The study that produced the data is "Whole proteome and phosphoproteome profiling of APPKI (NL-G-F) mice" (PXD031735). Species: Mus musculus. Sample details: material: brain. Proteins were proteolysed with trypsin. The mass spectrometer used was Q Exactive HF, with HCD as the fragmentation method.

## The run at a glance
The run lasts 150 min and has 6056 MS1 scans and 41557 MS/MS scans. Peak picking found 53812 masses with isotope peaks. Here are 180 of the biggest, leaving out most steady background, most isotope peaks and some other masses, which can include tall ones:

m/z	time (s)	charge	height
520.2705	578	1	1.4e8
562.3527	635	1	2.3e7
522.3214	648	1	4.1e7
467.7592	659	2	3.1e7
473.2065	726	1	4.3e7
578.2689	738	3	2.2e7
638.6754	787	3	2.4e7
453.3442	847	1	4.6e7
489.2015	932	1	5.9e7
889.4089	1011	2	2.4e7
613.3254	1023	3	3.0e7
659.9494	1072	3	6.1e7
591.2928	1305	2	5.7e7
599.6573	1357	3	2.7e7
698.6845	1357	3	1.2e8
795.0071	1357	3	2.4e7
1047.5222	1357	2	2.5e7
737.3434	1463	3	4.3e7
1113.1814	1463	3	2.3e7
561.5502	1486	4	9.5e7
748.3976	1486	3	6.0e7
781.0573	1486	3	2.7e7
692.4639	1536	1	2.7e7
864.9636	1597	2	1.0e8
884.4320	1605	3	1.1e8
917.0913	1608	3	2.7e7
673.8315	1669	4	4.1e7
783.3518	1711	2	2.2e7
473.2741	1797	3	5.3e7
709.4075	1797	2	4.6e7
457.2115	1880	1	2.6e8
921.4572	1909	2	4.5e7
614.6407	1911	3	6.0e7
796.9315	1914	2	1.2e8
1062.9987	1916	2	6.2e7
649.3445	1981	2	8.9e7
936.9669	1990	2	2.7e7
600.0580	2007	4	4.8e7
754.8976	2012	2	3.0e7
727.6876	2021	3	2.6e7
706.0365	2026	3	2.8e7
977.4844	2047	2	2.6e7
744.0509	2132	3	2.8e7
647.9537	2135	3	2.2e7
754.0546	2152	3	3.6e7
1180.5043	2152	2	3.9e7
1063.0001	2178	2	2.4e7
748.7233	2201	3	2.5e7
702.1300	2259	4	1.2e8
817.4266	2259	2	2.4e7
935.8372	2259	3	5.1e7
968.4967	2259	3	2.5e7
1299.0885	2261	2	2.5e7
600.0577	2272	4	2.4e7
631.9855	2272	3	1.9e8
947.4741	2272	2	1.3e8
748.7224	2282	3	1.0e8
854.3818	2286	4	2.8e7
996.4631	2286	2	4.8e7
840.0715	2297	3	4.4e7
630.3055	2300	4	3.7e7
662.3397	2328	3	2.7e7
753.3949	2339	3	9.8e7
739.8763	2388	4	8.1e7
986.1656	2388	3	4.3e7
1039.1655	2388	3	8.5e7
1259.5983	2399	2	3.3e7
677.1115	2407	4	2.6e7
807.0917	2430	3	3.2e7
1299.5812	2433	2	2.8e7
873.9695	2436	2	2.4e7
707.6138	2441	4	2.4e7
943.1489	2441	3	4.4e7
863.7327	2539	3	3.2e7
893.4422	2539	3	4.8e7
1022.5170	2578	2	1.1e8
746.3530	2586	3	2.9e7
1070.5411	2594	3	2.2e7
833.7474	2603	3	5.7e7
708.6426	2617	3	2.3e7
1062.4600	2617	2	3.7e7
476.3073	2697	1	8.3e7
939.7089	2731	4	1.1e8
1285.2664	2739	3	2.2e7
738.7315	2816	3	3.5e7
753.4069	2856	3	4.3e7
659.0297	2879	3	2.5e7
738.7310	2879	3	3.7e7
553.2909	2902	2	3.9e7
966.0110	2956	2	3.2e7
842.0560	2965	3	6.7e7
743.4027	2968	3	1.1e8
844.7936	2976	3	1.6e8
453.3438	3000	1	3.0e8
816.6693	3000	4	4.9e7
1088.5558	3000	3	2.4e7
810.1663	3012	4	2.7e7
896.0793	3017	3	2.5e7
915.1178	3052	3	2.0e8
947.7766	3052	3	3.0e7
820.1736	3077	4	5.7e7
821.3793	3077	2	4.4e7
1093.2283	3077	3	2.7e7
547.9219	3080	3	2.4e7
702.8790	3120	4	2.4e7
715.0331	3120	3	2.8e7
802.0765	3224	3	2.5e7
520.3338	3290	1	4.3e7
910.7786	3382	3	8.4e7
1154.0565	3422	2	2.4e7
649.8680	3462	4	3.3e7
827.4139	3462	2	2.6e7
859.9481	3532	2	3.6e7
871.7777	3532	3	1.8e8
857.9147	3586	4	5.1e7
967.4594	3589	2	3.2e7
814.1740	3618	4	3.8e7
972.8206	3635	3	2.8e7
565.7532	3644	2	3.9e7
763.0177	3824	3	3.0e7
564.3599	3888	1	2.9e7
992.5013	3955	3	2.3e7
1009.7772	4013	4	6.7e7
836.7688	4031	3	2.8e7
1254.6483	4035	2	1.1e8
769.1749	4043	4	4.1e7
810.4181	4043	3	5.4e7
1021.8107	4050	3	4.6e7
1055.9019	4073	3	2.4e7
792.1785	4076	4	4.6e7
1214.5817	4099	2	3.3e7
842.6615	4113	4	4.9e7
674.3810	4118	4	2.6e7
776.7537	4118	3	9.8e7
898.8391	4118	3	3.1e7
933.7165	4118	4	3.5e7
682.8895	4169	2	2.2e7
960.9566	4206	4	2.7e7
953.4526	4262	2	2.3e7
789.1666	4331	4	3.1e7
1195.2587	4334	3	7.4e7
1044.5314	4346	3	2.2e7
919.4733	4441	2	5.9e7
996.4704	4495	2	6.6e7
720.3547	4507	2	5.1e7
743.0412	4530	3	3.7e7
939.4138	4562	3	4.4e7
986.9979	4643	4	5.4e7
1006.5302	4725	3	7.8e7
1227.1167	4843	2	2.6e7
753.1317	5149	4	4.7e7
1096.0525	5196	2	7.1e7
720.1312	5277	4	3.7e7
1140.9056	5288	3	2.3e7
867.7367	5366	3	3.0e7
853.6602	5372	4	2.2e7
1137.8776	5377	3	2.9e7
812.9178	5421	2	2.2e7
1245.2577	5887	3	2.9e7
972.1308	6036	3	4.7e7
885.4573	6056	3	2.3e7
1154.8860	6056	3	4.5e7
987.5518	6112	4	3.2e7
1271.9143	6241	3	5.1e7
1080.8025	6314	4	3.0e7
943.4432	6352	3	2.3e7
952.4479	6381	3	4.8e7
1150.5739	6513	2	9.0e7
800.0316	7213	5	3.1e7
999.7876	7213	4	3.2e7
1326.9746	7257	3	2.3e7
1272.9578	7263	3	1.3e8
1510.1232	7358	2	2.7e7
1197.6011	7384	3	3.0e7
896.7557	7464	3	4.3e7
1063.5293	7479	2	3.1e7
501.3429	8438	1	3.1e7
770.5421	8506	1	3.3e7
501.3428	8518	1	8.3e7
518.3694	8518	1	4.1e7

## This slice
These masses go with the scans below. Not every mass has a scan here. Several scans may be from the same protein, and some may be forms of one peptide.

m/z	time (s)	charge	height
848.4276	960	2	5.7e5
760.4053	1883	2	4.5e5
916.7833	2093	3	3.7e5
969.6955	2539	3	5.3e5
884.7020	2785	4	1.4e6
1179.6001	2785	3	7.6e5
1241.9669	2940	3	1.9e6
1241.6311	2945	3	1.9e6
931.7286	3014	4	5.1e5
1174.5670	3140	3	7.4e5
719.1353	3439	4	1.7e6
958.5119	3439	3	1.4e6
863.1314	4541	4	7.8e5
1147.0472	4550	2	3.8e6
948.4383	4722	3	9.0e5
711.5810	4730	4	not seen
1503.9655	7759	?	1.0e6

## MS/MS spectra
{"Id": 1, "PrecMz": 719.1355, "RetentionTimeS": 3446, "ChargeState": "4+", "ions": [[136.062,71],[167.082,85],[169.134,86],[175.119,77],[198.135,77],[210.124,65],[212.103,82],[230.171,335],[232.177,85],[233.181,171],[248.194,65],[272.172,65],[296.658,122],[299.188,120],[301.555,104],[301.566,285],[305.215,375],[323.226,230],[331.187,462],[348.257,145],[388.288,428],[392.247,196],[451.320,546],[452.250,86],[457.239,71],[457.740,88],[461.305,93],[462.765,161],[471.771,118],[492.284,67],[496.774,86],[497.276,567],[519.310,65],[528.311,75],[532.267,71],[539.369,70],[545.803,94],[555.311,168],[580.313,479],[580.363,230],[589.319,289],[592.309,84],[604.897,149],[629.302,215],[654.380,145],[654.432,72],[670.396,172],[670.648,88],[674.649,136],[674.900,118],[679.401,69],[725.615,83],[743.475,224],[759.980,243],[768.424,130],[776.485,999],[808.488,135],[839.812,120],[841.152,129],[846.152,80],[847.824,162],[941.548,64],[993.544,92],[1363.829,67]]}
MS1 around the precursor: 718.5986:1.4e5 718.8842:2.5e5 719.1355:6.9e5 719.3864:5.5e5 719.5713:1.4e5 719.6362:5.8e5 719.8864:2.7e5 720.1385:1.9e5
What each peak is: {"y1 +K(tmtpro)": 451.320, "y2 +E": 580.363, "y4 +PV": 776.485, "y5(2+) +K(tmtpro)": 604.897, "y6(2+) +V": 654.432, "y8(2+) +PN": 759.980, "b1 +(tmtpro)-S": 392.247, "b2 +Y": 555.311, "b3 +V": 654.380, "b4 +N": 768.424, "b5(2+) +R": 462.765, "b6-H3PO4": 993.544, "b6-H3PO4(2+)": 497.276, "b7-H3PO4(2+)": 545.803, "b8-H3PO4(2+)": 629.302, "internal-PNVK(tmtpro)": 743.475, "cleaved tag": 305.215}
Best match: (tmtpro)-SYVNRS(ph)PS(ph)PNVK(tmtpro)PVEK(tmtpro)
Probability: 99%
Lower-ranked matches: none
Source protein: BCLAF1 and THRAP3 family member 3 (Bclaf3, A2AG58)

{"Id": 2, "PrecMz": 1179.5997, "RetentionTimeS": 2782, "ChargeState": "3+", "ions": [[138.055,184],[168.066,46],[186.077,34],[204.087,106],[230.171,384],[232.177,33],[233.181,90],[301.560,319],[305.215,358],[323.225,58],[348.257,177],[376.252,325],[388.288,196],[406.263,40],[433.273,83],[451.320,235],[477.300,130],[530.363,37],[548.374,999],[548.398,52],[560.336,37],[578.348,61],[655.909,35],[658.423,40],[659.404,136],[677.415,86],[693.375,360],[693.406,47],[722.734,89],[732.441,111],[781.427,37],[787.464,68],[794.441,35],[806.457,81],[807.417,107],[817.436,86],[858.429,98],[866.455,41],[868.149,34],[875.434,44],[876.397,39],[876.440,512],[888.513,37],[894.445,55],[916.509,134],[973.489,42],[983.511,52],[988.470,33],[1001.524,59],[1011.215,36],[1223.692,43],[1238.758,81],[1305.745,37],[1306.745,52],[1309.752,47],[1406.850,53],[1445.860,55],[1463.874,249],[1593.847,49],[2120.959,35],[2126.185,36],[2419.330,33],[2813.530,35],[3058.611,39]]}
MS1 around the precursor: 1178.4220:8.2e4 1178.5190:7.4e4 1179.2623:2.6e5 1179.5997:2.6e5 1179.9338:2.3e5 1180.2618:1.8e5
What each peak is: {"y1 +K(tmtpro)": 451.320, "y2 +P": 548.374, "y3 +E": 677.415, "y4 +E": 806.457, "y5 +K(tmtpro)": 1238.758, "y7 +PA": 1406.850, "y8 +G": 1463.874, "y8(2+)": 732.441, "b1 +(tmtpro)-A": 376.252, "b2 +T": 477.300, "b3 +T": 578.348, "b4 +D": 693.375, "b5 +N": 807.417, "b6 +S": 894.445, "y2-H2O": 530.363, "y3-H2O": 659.404, "y8-H2O": 1445.860, "b3-H2O": 560.336, "b6-H2O": 876.440, "b7-H2O": 973.489, "a1": 348.257, "a6": 866.455, "internal-GPAK(tmtpro)": 658.423, "cleaved tag": 305.215}
Best match: (tmtpro)-ATTDNSPS(ph)S(ph)K(tmtpro)AEDGPAK(tmtpro)EEPK(tmtpro) isolated at M+1
Probability: 40%
Lower-ranked matches: (tmtpro)-ATTDNS(ph)PSS(ph)K(tmtpro)AEDGPAK(tmtpro)EEPK(tmtpro) isolated at M+1, 35%; (tmtpro)-ATTDNS(ph)PS(ph)SK(tmtpro)AEDGPAK(tmtpro)EEPK(tmtpro) isolated at M+1, 25%
These differ only in where the modification sits.
Source protein: Neuromodulin (Gap43, P06837)

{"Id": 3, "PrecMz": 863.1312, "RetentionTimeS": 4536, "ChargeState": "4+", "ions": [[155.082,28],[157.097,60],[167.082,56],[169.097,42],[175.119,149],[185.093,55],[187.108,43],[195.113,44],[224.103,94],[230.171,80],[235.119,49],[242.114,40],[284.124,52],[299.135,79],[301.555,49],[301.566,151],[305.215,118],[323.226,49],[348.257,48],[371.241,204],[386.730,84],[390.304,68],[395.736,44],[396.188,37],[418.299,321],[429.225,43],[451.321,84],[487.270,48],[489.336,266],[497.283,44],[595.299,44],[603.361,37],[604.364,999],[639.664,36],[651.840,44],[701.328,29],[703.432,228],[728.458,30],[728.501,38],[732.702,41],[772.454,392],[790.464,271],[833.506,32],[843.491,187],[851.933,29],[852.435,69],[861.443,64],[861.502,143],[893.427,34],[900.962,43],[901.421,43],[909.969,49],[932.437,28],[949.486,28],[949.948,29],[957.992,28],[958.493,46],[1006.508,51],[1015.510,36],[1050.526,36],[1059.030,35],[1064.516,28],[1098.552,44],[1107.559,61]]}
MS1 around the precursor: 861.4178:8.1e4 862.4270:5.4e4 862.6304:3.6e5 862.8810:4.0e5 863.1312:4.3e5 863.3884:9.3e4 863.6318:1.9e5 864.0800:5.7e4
What each peak is: no assignments
Best match: no peptide assigned

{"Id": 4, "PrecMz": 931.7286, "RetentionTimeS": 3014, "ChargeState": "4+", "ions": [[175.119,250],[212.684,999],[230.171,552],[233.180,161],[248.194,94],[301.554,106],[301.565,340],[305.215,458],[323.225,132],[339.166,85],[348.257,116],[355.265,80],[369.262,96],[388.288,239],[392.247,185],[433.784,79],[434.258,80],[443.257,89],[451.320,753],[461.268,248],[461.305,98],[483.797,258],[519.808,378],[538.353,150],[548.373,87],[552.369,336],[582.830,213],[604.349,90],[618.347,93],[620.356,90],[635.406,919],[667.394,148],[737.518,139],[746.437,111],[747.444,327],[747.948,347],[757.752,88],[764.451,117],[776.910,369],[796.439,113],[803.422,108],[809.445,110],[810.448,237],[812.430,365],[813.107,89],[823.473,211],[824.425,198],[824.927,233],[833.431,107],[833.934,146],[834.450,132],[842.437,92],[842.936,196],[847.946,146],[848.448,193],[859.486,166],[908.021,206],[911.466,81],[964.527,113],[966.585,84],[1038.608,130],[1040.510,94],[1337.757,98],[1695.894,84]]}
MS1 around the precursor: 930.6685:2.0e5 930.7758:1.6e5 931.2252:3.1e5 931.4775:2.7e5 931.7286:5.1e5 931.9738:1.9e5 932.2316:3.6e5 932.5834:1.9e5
What each peak is: {"y1 +K(tmtpro)": 451.320, "y2 +S": 538.353, "y3 +P": 635.406, "y4 +E": 764.451, "y6 +AE": 964.527, "y8(2+) +PK(tmtpro)": 747.444, "b1 +(tmtpro)-K(tmtpro)": 737.518, "b1(2+)": 369.262, "b2(2+) +E": 433.784, "b4 +GD": 1038.608, "b4(2+)": 519.808, "y4-H2O": 746.437, "b6-H3PO4(2+)": 582.830, "b7-H3PO4(2+)": 618.347, "b10-H3PO4(2+)": 776.910, "b11-H3PO4(2+)": 812.430, "b12-H3PO4(2+)": 847.946, "internal-PK(tmtpro)AEE": 859.486, "cleaved tag": 305.215, "y8(2+) isotope": 747.948, "b12-H3PO4(2+) isotope": 848.448}
Best match: (tmtpro)-K(tmtpro)EGDGS(ph)ATTDAAPATS(ph)PK(tmtpro)AEEPSK(tmtpro) isolated at M+2
Probability: 80%
Lower-ranked matches: (tmtpro)-K(tmtpro)EGDGS(ph)ATTDAAPAT(ph)SPK(tmtpro)AEEPSK(tmtpro) isolated at M+2, 15%
These differ only in where the modification sits.
Source protein: Neuromodulin (Gap43, P06837)

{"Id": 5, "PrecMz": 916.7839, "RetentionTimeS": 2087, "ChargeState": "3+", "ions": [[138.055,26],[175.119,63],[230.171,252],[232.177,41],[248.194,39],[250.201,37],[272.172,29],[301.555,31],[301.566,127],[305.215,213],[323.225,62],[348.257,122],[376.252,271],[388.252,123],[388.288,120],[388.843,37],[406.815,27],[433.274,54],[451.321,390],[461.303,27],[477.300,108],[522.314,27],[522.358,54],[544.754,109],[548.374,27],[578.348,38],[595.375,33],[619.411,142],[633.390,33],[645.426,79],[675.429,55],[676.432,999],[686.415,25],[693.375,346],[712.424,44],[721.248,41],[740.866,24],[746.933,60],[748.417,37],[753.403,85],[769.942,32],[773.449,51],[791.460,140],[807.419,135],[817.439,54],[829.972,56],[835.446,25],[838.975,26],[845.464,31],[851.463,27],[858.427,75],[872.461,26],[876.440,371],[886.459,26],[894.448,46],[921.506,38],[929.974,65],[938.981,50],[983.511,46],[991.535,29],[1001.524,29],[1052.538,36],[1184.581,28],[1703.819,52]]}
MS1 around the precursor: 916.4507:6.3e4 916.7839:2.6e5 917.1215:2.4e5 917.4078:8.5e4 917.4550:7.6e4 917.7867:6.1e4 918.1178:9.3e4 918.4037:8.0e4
What each peak is: {"y1 +K(tmtpro)": 451.321, "y2 +A": 522.358, "y3 +P": 619.411, "y4 +G": 676.432, "y5 +D": 791.460, "y7 +AE": 991.535, "y8(2+) +K(tmtpro)": 712.424, "b1 +(tmtpro)-A": 376.252, "b2 +T": 477.300, "b3 +T": 578.348, "b4 +D": 693.375, "b5 +N": 807.419, "y5-H2O": 773.449, "y9-H3PO4(2+)": 746.933, "y11-H3PO4(2+)": 838.975, "b6-H3PO4": 876.440, "a1": 348.257, "internal-K(tmtpro)AE": 633.390, "internal-K(tmtpro)AED": 748.417, "cleaved tag": 305.215}
Best match: (tmtpro)-ATTDNS(ph)PSS(ph)K(tmtpro)AEDGPAK(tmtpro)
Probability: 65%
Lower-ranked matches: (tmtpro)-ATTDNSPS(ph)S(ph)K(tmtpro)AEDGPAK(tmtpro), 25%; (tmtpro)-ATTDNS(ph)PS(ph)SK(tmtpro)AEDGPAK(tmtpro), 5%
These differ only in where the modification sits.
Source protein: Neuromodulin (Gap43, P06837)

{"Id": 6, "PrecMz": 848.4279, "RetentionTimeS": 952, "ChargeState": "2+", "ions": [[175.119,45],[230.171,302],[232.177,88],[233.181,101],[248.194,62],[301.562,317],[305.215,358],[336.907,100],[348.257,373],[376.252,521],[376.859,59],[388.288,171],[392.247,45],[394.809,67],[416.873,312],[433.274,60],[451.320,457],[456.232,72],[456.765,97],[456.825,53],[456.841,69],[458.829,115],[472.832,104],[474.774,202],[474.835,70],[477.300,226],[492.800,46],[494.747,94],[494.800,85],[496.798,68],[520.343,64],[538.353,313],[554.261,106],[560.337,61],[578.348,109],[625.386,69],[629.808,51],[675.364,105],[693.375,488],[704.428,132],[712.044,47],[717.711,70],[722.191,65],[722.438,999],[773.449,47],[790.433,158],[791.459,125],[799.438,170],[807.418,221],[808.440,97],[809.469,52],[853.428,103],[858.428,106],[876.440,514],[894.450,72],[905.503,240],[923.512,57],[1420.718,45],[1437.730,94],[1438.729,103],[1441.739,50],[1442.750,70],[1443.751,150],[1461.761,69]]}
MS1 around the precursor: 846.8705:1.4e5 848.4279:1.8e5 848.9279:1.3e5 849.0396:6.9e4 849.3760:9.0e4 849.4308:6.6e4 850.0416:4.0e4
What each peak is: {"y1 +K(tmtpro)": 451.320, "y2 +S": 538.353, "y3 +S": 625.386, "y4 +P": 722.438, "b1 +(tmtpro)-A": 376.252, "b2 +T": 477.300, "b3 +T": 578.348, "b4 +D": 693.375, "b5 +N": 807.418, "y2-H2O": 520.343, "y4-H2O": 704.428, "y5-H3PO4": 791.459, "y6-H3PO4": 905.503, "b3-H2O": 560.337, "b4-H2O": 675.364, "b6-H3PO4": 876.440, "a1": 348.257, "p-H3PO4(2+)": 799.438, "cleaved tag": 305.215}
Best match: (tmtpro)-ATTDNS(ph)PSSK(tmtpro)
Probability: 99%
Lower-ranked matches: none
Source protein: Neuromodulin (Gap43, P06837)

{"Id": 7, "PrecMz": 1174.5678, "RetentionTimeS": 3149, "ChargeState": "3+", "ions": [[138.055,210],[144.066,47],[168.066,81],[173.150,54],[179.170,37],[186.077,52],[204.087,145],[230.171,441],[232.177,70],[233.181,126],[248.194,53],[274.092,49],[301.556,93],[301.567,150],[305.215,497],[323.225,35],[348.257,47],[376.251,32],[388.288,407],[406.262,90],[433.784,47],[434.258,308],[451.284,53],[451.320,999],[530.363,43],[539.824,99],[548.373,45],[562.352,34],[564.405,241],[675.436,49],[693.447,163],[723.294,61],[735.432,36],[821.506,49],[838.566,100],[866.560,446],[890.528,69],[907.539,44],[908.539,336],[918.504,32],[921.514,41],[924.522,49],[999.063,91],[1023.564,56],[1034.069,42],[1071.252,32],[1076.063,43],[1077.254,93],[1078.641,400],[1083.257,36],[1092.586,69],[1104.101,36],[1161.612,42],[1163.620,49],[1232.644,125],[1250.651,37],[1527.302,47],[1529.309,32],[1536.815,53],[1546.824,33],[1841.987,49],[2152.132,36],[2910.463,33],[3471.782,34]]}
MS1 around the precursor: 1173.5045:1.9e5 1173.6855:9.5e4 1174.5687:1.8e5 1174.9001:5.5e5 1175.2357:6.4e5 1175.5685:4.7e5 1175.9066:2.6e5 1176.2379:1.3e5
What each peak is: {"y1 +K(tmtpro)": 451.320, "y2 +I": 564.405, "y3 +E": 693.447, "y4 +Q": 821.506, "y5 +S": 908.539, "y6 +D": 1023.564, "b1 +(tmtpro)-E": 434.258, "b2 +K(tmtpro)": 866.560, "b2(2+)": 433.784, "y3-H2O": 675.436, "y5-H2O": 890.528, "y7-H3PO4": 1092.586, "y8-H3PO4": 1163.620, "y9-H3PO4": 1250.651, "a1": 406.262, "a2": 838.566, "internal-K(tmtpro)P": 530.363, "cleaved tag": 305.215}
Best match: (tmtpro)-EK(tmtpro)PNS(ph)GGTK(tmtpro)S(ph)DSAS(ph)DSQEIK(tmtpro)
Probability: 40%
Lower-ranked matches: (tmtpro)-EK(tmtpro)PNS(ph)GGT(ph)K(tmtpro)SDSAS(ph)DSQEIK(tmtpro), 25%; (tmtpro)-EK(tmtpro)PNSGGT(ph)K(tmtpro)S(ph)DSAS(ph)DSQEIK(tmtpro), 20%; (tmtpro)-EK(tmtpro)PNSGGTK(tmtpro)S(ph)DS(ph)AS(ph)DSQEIK(tmtpro), 5%
These differ only in where the modification sits.
Source protein: Glycylpeptide N-tetradecanoyltransferase 2 (Nmt2, O70311)

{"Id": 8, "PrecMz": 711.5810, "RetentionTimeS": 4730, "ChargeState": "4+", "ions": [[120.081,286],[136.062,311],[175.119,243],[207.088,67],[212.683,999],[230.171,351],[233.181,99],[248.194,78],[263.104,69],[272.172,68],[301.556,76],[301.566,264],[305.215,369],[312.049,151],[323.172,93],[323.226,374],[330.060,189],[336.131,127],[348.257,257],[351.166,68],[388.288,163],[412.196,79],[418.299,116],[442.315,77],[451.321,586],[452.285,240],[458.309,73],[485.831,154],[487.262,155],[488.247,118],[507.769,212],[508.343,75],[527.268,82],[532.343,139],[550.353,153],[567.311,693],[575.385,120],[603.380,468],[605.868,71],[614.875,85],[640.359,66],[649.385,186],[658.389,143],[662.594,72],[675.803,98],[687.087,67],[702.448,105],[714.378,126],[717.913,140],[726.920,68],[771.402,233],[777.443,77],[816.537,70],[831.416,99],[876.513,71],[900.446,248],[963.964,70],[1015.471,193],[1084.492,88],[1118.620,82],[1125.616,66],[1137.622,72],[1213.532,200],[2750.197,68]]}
What each peak is: {"y1 +K(tmtpro)": 451.321, "y2(2+) +K(tmtpro)": 442.315, "y3(2+) +S": 485.831, "y4(2+) +E": 550.353, "y5(2+) +E": 614.875, "b1 +(tmtpro)-F": 452.285, "b2 +D": 567.311, "b3 +F": 714.378, "b4 +G": 771.402, "b5 +E": 900.446, "b6 +D": 1015.471, "y5-H2O(2+)": 605.868, "y6-H3PO4(2+)": 649.385, "y7-H3PO4(2+)": 717.913, "b7-H3PO4": 1084.492, "b8-H3PO4": 1213.532, "b9-H3PO4(2+)": 675.803, "p-H3PO4(4+)": 687.087, "imm F": 120.081, "cleaved tag": 305.215}
Best match: (tmtpro)-FDFGEDS(ph)EHS(ph)EESK(tmtpro)K(tmtpro)
Probability: 99%
Lower-ranked matches: none
Source protein: SR-related and CTD-associated factor 8 (Scaf8, Q6DID3)

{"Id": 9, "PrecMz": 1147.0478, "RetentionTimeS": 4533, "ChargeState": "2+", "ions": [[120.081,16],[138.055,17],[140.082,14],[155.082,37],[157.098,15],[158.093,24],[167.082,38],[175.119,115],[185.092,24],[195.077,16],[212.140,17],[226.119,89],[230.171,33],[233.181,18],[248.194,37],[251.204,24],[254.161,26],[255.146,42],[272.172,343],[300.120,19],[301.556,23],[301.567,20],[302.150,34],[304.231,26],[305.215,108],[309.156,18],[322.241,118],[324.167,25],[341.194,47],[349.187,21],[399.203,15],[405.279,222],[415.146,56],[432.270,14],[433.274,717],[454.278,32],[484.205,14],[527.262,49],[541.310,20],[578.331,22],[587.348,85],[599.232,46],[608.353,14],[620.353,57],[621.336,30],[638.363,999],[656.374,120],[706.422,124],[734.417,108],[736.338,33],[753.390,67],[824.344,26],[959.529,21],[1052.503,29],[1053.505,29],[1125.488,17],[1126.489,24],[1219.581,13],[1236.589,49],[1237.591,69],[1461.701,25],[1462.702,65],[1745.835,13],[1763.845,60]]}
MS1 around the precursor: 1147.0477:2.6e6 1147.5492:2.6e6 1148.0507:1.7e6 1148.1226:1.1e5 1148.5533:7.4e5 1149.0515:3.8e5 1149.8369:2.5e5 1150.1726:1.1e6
What each peak is: {"y1 +R": 175.119, "y2 +P": 272.172, "y6": 736.338, "b1 +(tmtpro)-Q": 433.274, "b3 +PG": 587.348, "b4 +F": 734.417, "b6 +PQ": 959.529, "y1-NH3": 158.093, "y2-H2O": 254.161, "y2-NH3": 255.146, "y3-H3PO4": 341.194, "y4-H3PO4": 454.278, "y5-H3PO4": 541.310, "y6-H3PO4": 638.363, "y7-H3PO4": 753.390, "y10-H3PO4": 1052.503, "y12-H3PO4": 1236.589, "y14-H3PO4": 1461.701, "a1": 405.279, "a4": 706.422, "internal-PG": 155.082, "internal-PS-CO": 157.098, "internal-PS-H2O": 167.082, "internal-PS": 185.092, "internal-PQ": 226.119, "internal-PSD": 300.120, "internal-PGF": 302.150, "internal-PGFP": 399.203, "internal-PSDD": 415.146, "internal-PSPSD": 484.205, "internal-PGFPQ": 527.262, "internal-PSPSDD": 599.232, "imm F": 120.081, "cleaved tag": 305.215, "y10-H3PO4 isotope": 1053.505, "y12-H3PO4 isotope": 1237.591}
Best match: (tmtpro)-QPGFPQPSPSDDPSLS(ph)PR
Probability: 99%
Lower-ranked matches: none
Source protein: Protein phosphatase 1 regulatory subunit 14A (Ppp1r14a, Q91VC7)

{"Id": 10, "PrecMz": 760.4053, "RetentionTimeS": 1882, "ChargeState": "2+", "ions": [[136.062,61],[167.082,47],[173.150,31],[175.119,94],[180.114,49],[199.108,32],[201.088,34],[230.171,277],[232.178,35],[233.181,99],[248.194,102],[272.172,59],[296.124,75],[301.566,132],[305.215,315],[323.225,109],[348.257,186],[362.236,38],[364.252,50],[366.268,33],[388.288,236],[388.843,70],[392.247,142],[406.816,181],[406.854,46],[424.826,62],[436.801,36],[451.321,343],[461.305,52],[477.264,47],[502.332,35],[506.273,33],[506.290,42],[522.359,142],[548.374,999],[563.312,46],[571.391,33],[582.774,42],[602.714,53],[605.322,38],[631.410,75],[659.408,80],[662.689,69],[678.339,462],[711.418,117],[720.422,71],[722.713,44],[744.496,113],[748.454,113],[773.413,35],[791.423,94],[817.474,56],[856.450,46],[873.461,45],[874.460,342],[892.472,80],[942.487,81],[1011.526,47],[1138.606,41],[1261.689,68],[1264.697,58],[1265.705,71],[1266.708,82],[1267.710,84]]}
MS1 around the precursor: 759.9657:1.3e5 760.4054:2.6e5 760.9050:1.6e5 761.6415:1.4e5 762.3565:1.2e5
What each peak is: {"y1 +K(tmtpro)": 451.321, "y2 +P": 548.374, "b1 +(tmtpro)-S": 392.247, "b2 +N": 506.290, "b3 +G": 563.312, "b4 +D": 678.339, "b5 +L": 791.423, "y3-H3PO4": 631.410, "y4-H3PO4": 744.496, "b5-H2O": 773.413, "b6-H3PO4": 874.460, "a1": 364.252, "p-H3PO4(2+)": 711.418, "cleaved tag": 305.215}
Best match: (tmtpro)-SNGDLT(ph)PK(tmtpro)
Probability: 99%
Lower-ranked matches: none
Source protein: MARCKS-related protein (Marcksl1, P28667)

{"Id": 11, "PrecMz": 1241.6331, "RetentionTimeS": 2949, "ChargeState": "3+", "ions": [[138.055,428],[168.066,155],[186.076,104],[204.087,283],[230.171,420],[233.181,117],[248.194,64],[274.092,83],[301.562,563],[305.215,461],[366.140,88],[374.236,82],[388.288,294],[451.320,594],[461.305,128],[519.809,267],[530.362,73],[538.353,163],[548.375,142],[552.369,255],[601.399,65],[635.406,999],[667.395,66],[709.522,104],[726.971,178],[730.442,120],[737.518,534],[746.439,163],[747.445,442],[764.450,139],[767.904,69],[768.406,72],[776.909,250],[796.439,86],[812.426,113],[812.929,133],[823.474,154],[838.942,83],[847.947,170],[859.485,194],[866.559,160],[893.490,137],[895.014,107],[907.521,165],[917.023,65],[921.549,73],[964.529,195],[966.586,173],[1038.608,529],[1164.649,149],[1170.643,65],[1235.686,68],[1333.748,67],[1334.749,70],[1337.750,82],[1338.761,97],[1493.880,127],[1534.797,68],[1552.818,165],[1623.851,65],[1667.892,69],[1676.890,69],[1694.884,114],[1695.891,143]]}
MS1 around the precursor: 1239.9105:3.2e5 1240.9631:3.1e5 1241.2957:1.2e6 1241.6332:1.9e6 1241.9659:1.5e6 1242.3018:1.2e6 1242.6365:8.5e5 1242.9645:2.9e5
What each peak is: {"y1 +K(tmtpro)": 451.320, "y2 +S": 538.353, "y3 +P": 635.406, "y4 +E": 764.450, "y5 +E": 893.490, "y6 +A": 964.529, "y8 +PK(tmtpro)": 1493.880, "y8(2+)": 747.445, "b1 +(tmtpro)-K(tmtpro)": 737.518, "b2 +E": 866.559, "b4 +GD": 1038.608, "b4(2+)": 519.809, "y4-H2O": 746.439, "b6-H3PO4": 1164.649, "b7-H3PO4": 1235.686, "b10-H3PO4": 1552.818, "b10-H3PO4(2+)": 776.909, "b11-H3PO4": 1623.851, "b11-H3PO4(2+)": 812.426, "b12-H3PO4": 1694.884, "b12-H3PO4(2+)": 847.947, "a1": 709.522, "internal-PK(tmtpro)": 530.362, "internal-PK(tmtpro)A": 601.399, "internal-PK(tmtpro)AE": 730.442, "internal-PK(tmtpro)AEE": 859.485, "cleaved tag": 305.215, "b11-H3PO4(2+) isotope": 812.929, "b12-H3PO4 isotope": 1695.891}
Best match: (tmtpro)-K(tmtpro)EGDGS(ph)ATTDAAPATS(ph)PK(tmtpro)AEEPSK(tmtpro) isolated at M+1
Probability: 60%
Lower-ranked matches: (tmtpro)-K(tmtpro)EGDGSATT(ph)DAAPATS(ph)PK(tmtpro)AEEPSK(tmtpro) isolated at M+1, 20%; (tmtpro)-K(tmtpro)EGDGSAT(ph)TDAAPATS(ph)PK(tmtpro)AEEPSK(tmtpro) isolated at M+1, 15%
These differ only in where the modification sits.
Source protein: Neuromodulin (Gap43, P06837)

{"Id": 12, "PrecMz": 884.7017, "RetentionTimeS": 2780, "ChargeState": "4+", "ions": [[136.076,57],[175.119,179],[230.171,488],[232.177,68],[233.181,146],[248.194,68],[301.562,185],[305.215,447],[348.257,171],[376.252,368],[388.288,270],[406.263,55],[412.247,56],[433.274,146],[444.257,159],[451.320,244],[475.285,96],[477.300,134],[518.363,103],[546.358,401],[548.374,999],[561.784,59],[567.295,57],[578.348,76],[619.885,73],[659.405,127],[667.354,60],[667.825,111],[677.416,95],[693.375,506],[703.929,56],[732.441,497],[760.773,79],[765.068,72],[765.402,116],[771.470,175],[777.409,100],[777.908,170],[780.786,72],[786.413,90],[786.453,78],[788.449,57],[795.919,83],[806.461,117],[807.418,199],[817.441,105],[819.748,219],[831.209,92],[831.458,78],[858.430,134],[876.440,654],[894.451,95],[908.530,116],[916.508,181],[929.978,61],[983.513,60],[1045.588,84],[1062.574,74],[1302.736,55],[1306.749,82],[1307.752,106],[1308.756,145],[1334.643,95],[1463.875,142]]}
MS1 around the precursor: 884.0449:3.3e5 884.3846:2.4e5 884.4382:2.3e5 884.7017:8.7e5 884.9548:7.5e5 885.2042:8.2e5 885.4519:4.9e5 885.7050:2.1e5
What each peak is: {"y1 +K(tmtpro)": 451.320, "y2 +P": 548.374, "y3 +E": 677.416, "y4 +E": 806.461, "y5(2+) +K(tmtpro)": 619.885, "y7(2+) +PA": 703.929, "y8 +G": 1463.875, "y8(2+)": 732.441, "b1 +(tmtpro)-A": 376.252, "b2 +T": 477.300, "b3 +T": 578.348, "b4 +D": 693.375, "b5 +N": 807.418, "b6 +S": 894.451, "y3-H2O": 659.405, "y4-H2O": 788.449, "b6-H2O": 876.440, "a1": 348.257, "cleaved tag": 305.215}
Best match: (tmtpro)-ATTDNSPS(ph)S(ph)K(tmtpro)AEDGPAK(tmtpro)EEPK(tmtpro)
Probability: 35%
Lower-ranked matches: (tmtpro)-ATTDNS(ph)PS(ph)SK(tmtpro)AEDGPAK(tmtpro)EEPK(tmtpro), 30%; (tmtpro)-ATTDNS(ph)PSS(ph)K(tmtpro)AEDGPAK(tmtpro)EEPK(tmtpro), 30%
These differ only in where the modification sits.
Source protein: Neuromodulin (Gap43, P06837)

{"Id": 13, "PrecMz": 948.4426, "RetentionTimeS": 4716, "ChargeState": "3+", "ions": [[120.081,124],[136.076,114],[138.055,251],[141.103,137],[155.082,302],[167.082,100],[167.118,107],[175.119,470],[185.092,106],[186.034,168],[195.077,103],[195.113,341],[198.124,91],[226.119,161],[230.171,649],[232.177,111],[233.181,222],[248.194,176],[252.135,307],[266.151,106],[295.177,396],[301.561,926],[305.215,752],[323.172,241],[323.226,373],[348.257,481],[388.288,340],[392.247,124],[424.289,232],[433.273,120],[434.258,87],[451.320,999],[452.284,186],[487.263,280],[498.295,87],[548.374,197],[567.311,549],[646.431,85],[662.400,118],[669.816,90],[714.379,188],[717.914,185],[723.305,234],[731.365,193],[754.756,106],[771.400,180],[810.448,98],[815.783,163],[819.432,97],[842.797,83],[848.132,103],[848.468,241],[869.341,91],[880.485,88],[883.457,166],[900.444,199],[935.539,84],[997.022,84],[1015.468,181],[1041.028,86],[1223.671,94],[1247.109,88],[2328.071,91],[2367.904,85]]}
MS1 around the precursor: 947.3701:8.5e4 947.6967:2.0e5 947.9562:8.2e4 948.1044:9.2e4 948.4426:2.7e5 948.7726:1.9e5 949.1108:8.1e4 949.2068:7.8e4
The same neutral mass as scan 8, in a different charge state and at about the same time. Shared peaks include that scan's b1, b2, b3, b4, b5, b6 and y1.
What each peak is: {"y1 +K(tmtpro)": 451.320, "b1 +(tmtpro)-F": 452.284, "b2 +D": 567.311, "b3 +F": 714.379, "b4 +G": 771.400, "b5 +E": 900.444, "b6 +D": 1015.468, "y7-H3PO4(2+)": 717.914, "a1": 424.289, "imm F": 120.081, "cleaved tag": 305.215}
Best match: (tmtpro)-FDFGEDS(ph)EHS(ph)EESK(tmtpro)K(tmtpro)
Probability: 60%
Lower-ranked matches: (tmtpro)-FDFGEDS(ph)EHSEES(ph)K(tmtpro)K(tmtpro), 35%
These differ only in where the modification sits.
Source protein: SR-related and CTD-associated factor 8 (Scaf8, Q6DID3)

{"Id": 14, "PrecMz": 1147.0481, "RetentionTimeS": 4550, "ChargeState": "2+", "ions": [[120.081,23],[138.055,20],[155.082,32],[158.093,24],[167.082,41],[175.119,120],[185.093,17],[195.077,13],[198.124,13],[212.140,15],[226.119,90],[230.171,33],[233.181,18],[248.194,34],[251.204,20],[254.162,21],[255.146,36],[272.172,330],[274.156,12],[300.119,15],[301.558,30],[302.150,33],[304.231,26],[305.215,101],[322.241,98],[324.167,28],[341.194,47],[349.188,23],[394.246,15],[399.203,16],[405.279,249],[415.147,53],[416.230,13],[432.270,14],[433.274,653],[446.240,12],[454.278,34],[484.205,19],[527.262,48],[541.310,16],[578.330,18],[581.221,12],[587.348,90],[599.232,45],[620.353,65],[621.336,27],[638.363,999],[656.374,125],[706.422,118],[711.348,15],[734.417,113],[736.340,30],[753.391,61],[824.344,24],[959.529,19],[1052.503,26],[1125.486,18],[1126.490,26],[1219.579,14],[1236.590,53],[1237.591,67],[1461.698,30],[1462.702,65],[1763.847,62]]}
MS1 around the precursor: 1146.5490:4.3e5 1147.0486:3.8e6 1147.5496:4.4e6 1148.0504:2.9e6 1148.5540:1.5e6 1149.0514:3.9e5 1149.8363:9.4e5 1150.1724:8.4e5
Same precursor as scan 9 and at about the same time. Recurring here: scan 9's b1, b3, b4, b6, y1, y2 and y6.
What each peak is: {"y1 +R": 175.119, "y2 +P": 272.172, "y6": 736.340, "b1 +(tmtpro)-Q": 433.274, "b3 +PG": 587.348, "b4 +F": 734.417, "b6 +PQ": 959.529, "y1-NH3": 158.093, "y2-H2O": 254.162, "y2-NH3": 255.146, "y3-H3PO4": 341.194, "y4-H3PO4": 454.278, "y5-H3PO4": 541.310, "y6-H3PO4": 638.363, "y7-H3PO4": 753.391, "y10-H3PO4": 1052.503, "y12-H3PO4": 1236.590, "y14-H3PO4": 1461.698, "a1": 405.279, "a4": 706.422, "internal-PG": 155.082, "internal-PS-H2O": 167.082, "internal-PS": 185.093, "internal-PQ-CO": 198.124, "internal-PQ": 226.119, "internal-PSD": 300.119, "internal-PGF": 302.150, "internal-PGFP": 399.203, "internal-PSDD": 415.147, "internal-PSPSD": 484.205, "internal-PGFPQ": 527.262, "internal-PSPSDD": 599.232, "imm F": 120.081, "cleaved tag": 305.215, "y12-H3PO4 isotope": 1237.591}
Best match: (tmtpro)-QPGFPQPSPSDDPSLS(ph)PR
Probability: 99%
Lower-ranked matches: none
Source protein: Protein phosphatase 1 regulatory subunit 14A (Ppp1r14a, Q91VC7)

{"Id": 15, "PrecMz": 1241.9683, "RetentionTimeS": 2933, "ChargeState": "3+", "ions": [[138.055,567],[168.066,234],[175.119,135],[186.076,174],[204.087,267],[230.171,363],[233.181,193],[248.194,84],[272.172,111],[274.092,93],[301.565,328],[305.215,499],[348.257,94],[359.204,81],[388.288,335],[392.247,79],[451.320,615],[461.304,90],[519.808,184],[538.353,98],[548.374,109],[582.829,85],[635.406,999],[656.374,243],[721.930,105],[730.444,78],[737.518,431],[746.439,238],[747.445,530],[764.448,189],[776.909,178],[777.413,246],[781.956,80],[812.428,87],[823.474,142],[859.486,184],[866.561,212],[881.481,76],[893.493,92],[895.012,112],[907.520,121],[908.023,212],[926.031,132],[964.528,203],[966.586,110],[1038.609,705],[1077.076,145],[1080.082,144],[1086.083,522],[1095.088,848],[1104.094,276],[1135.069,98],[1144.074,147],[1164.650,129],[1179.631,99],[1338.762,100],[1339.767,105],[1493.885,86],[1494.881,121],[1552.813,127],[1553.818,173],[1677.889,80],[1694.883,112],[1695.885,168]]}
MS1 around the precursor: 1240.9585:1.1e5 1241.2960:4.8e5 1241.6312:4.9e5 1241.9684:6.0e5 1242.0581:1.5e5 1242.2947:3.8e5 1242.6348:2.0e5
What each peak is: {"y1 +K(tmtpro)": 451.320, "y2 +S": 538.353, "y3 +P": 635.406, "y4 +E": 764.448, "y5 +E": 893.493, "y6 +A": 964.528, "y8 +PK(tmtpro)": 1493.885, "y8(2+)": 747.445, "b1 +(tmtpro)-K(tmtpro)": 737.518, "b2 +E": 866.561, "b4 +GD": 1038.609, "b4(2+)": 519.808, "y4-H2O": 746.439, "y9-H3PO4(2+)": 781.956, "b6-H3PO4": 1164.650, "b6-H3PO4(2+)": 582.829, "b10-H3PO4": 1552.813, "b10-H3PO4(2+)": 776.909, "b11-H3PO4(2+)": 812.428, "b12-H3PO4": 1694.883, "internal-PK(tmtpro)AE": 730.444, "internal-PK(tmtpro)AEE": 859.486, "cleaved tag": 305.215, "b10-H3PO4(2+) isotope": 777.413, "y8 isotope": 1494.881, "b10-H3PO4 isotope": 1553.818, "b12-H3PO4 isotope": 1695.885}
Best match: (tmtpro)-K(tmtpro)EGDGS(ph)ATTDAAPATS(ph)PK(tmtpro)AEEPSK(tmtpro) isolated at M+2
Probability: 90%
Lower-ranked matches: none
Source protein: Neuromodulin (Gap43, P06837)

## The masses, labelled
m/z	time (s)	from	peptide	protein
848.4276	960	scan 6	(tmtpro)-ATTDNS(ph)PSSK(tmtpro)	Gap43
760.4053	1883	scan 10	(tmtpro)-SNGDLT(ph)PK(tmtpro)	Marcksl1
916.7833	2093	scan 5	(tmtpro)-ATTDNS(ph)PSS(ph)K(tmtpro)AEDGPAK(tmtpro) (site uncertain)	Gap43
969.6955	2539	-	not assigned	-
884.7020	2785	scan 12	(tmtpro)-ATTDNSPS(ph)S(ph)K(tmtpro)AEDGPAK(tmtpro)EEPK(tmtpro) (site uncertain)	Gap43
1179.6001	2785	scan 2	(tmtpro)-ATTDNSPS(ph)S(ph)K(tmtpro)AEDGPAK(tmtpro)EEPK(tmtpro) isolated at M+1 (site uncertain)	Gap43
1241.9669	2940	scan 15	(tmtpro)-K(tmtpro)EGDGS(ph)ATTDAAPATS(ph)PK(tmtpro)AEEPSK(tmtpro) isolated at M+2	Gap43
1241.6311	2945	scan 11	(tmtpro)-K(tmtpro)EGDGS(ph)ATTDAAPATS(ph)PK(tmtpro)AEEPSK(tmtpro) isolated at M+1 (site uncertain)	Gap43
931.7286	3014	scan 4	(tmtpro)-K(tmtpro)EGDGS(ph)ATTDAAPATS(ph)PK(tmtpro)AEEPSK(tmtpro) isolated at M+2 (site uncertain)	Gap43
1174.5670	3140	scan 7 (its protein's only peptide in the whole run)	(tmtpro)-EK(tmtpro)PNS(ph)GGTK(tmtpro)S(ph)DSAS(ph)DSQEIK(tmtpro) (site uncertain)	Nmt2 (rests on one peptide)
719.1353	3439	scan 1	(tmtpro)-SYVNRS(ph)PS(ph)PNVK(tmtpro)PVEK(tmtpro)	Bclaf3
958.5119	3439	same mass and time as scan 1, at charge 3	(tmtpro)-SYVNRS(ph)PS(ph)PNVK(tmtpro)PVEK(tmtpro)	Bclaf3
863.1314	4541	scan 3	not assigned	-
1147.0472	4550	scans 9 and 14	(tmtpro)-QPGFPQPSPSDDPSLS(ph)PR	Ppp1r14a
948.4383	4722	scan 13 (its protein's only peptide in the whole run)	(tmtpro)-FDFGEDS(ph)EHS(ph)EESK(tmtpro)K(tmtpro) (site uncertain)	Scaf8 (rests on one peptide)
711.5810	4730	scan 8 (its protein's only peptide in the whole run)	(tmtpro)-FDFGEDS(ph)EHS(ph)EESK(tmtpro)K(tmtpro)	Scaf8 (rests on one peptide)
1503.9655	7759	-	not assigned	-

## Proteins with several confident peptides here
- Scans 2, 4, 5, 6, 11, 12 and 15: 4 peptides of Neuromodulin (Gap43, P06837). These scans cover residues 81-104 and 137-157 of its 227 residues.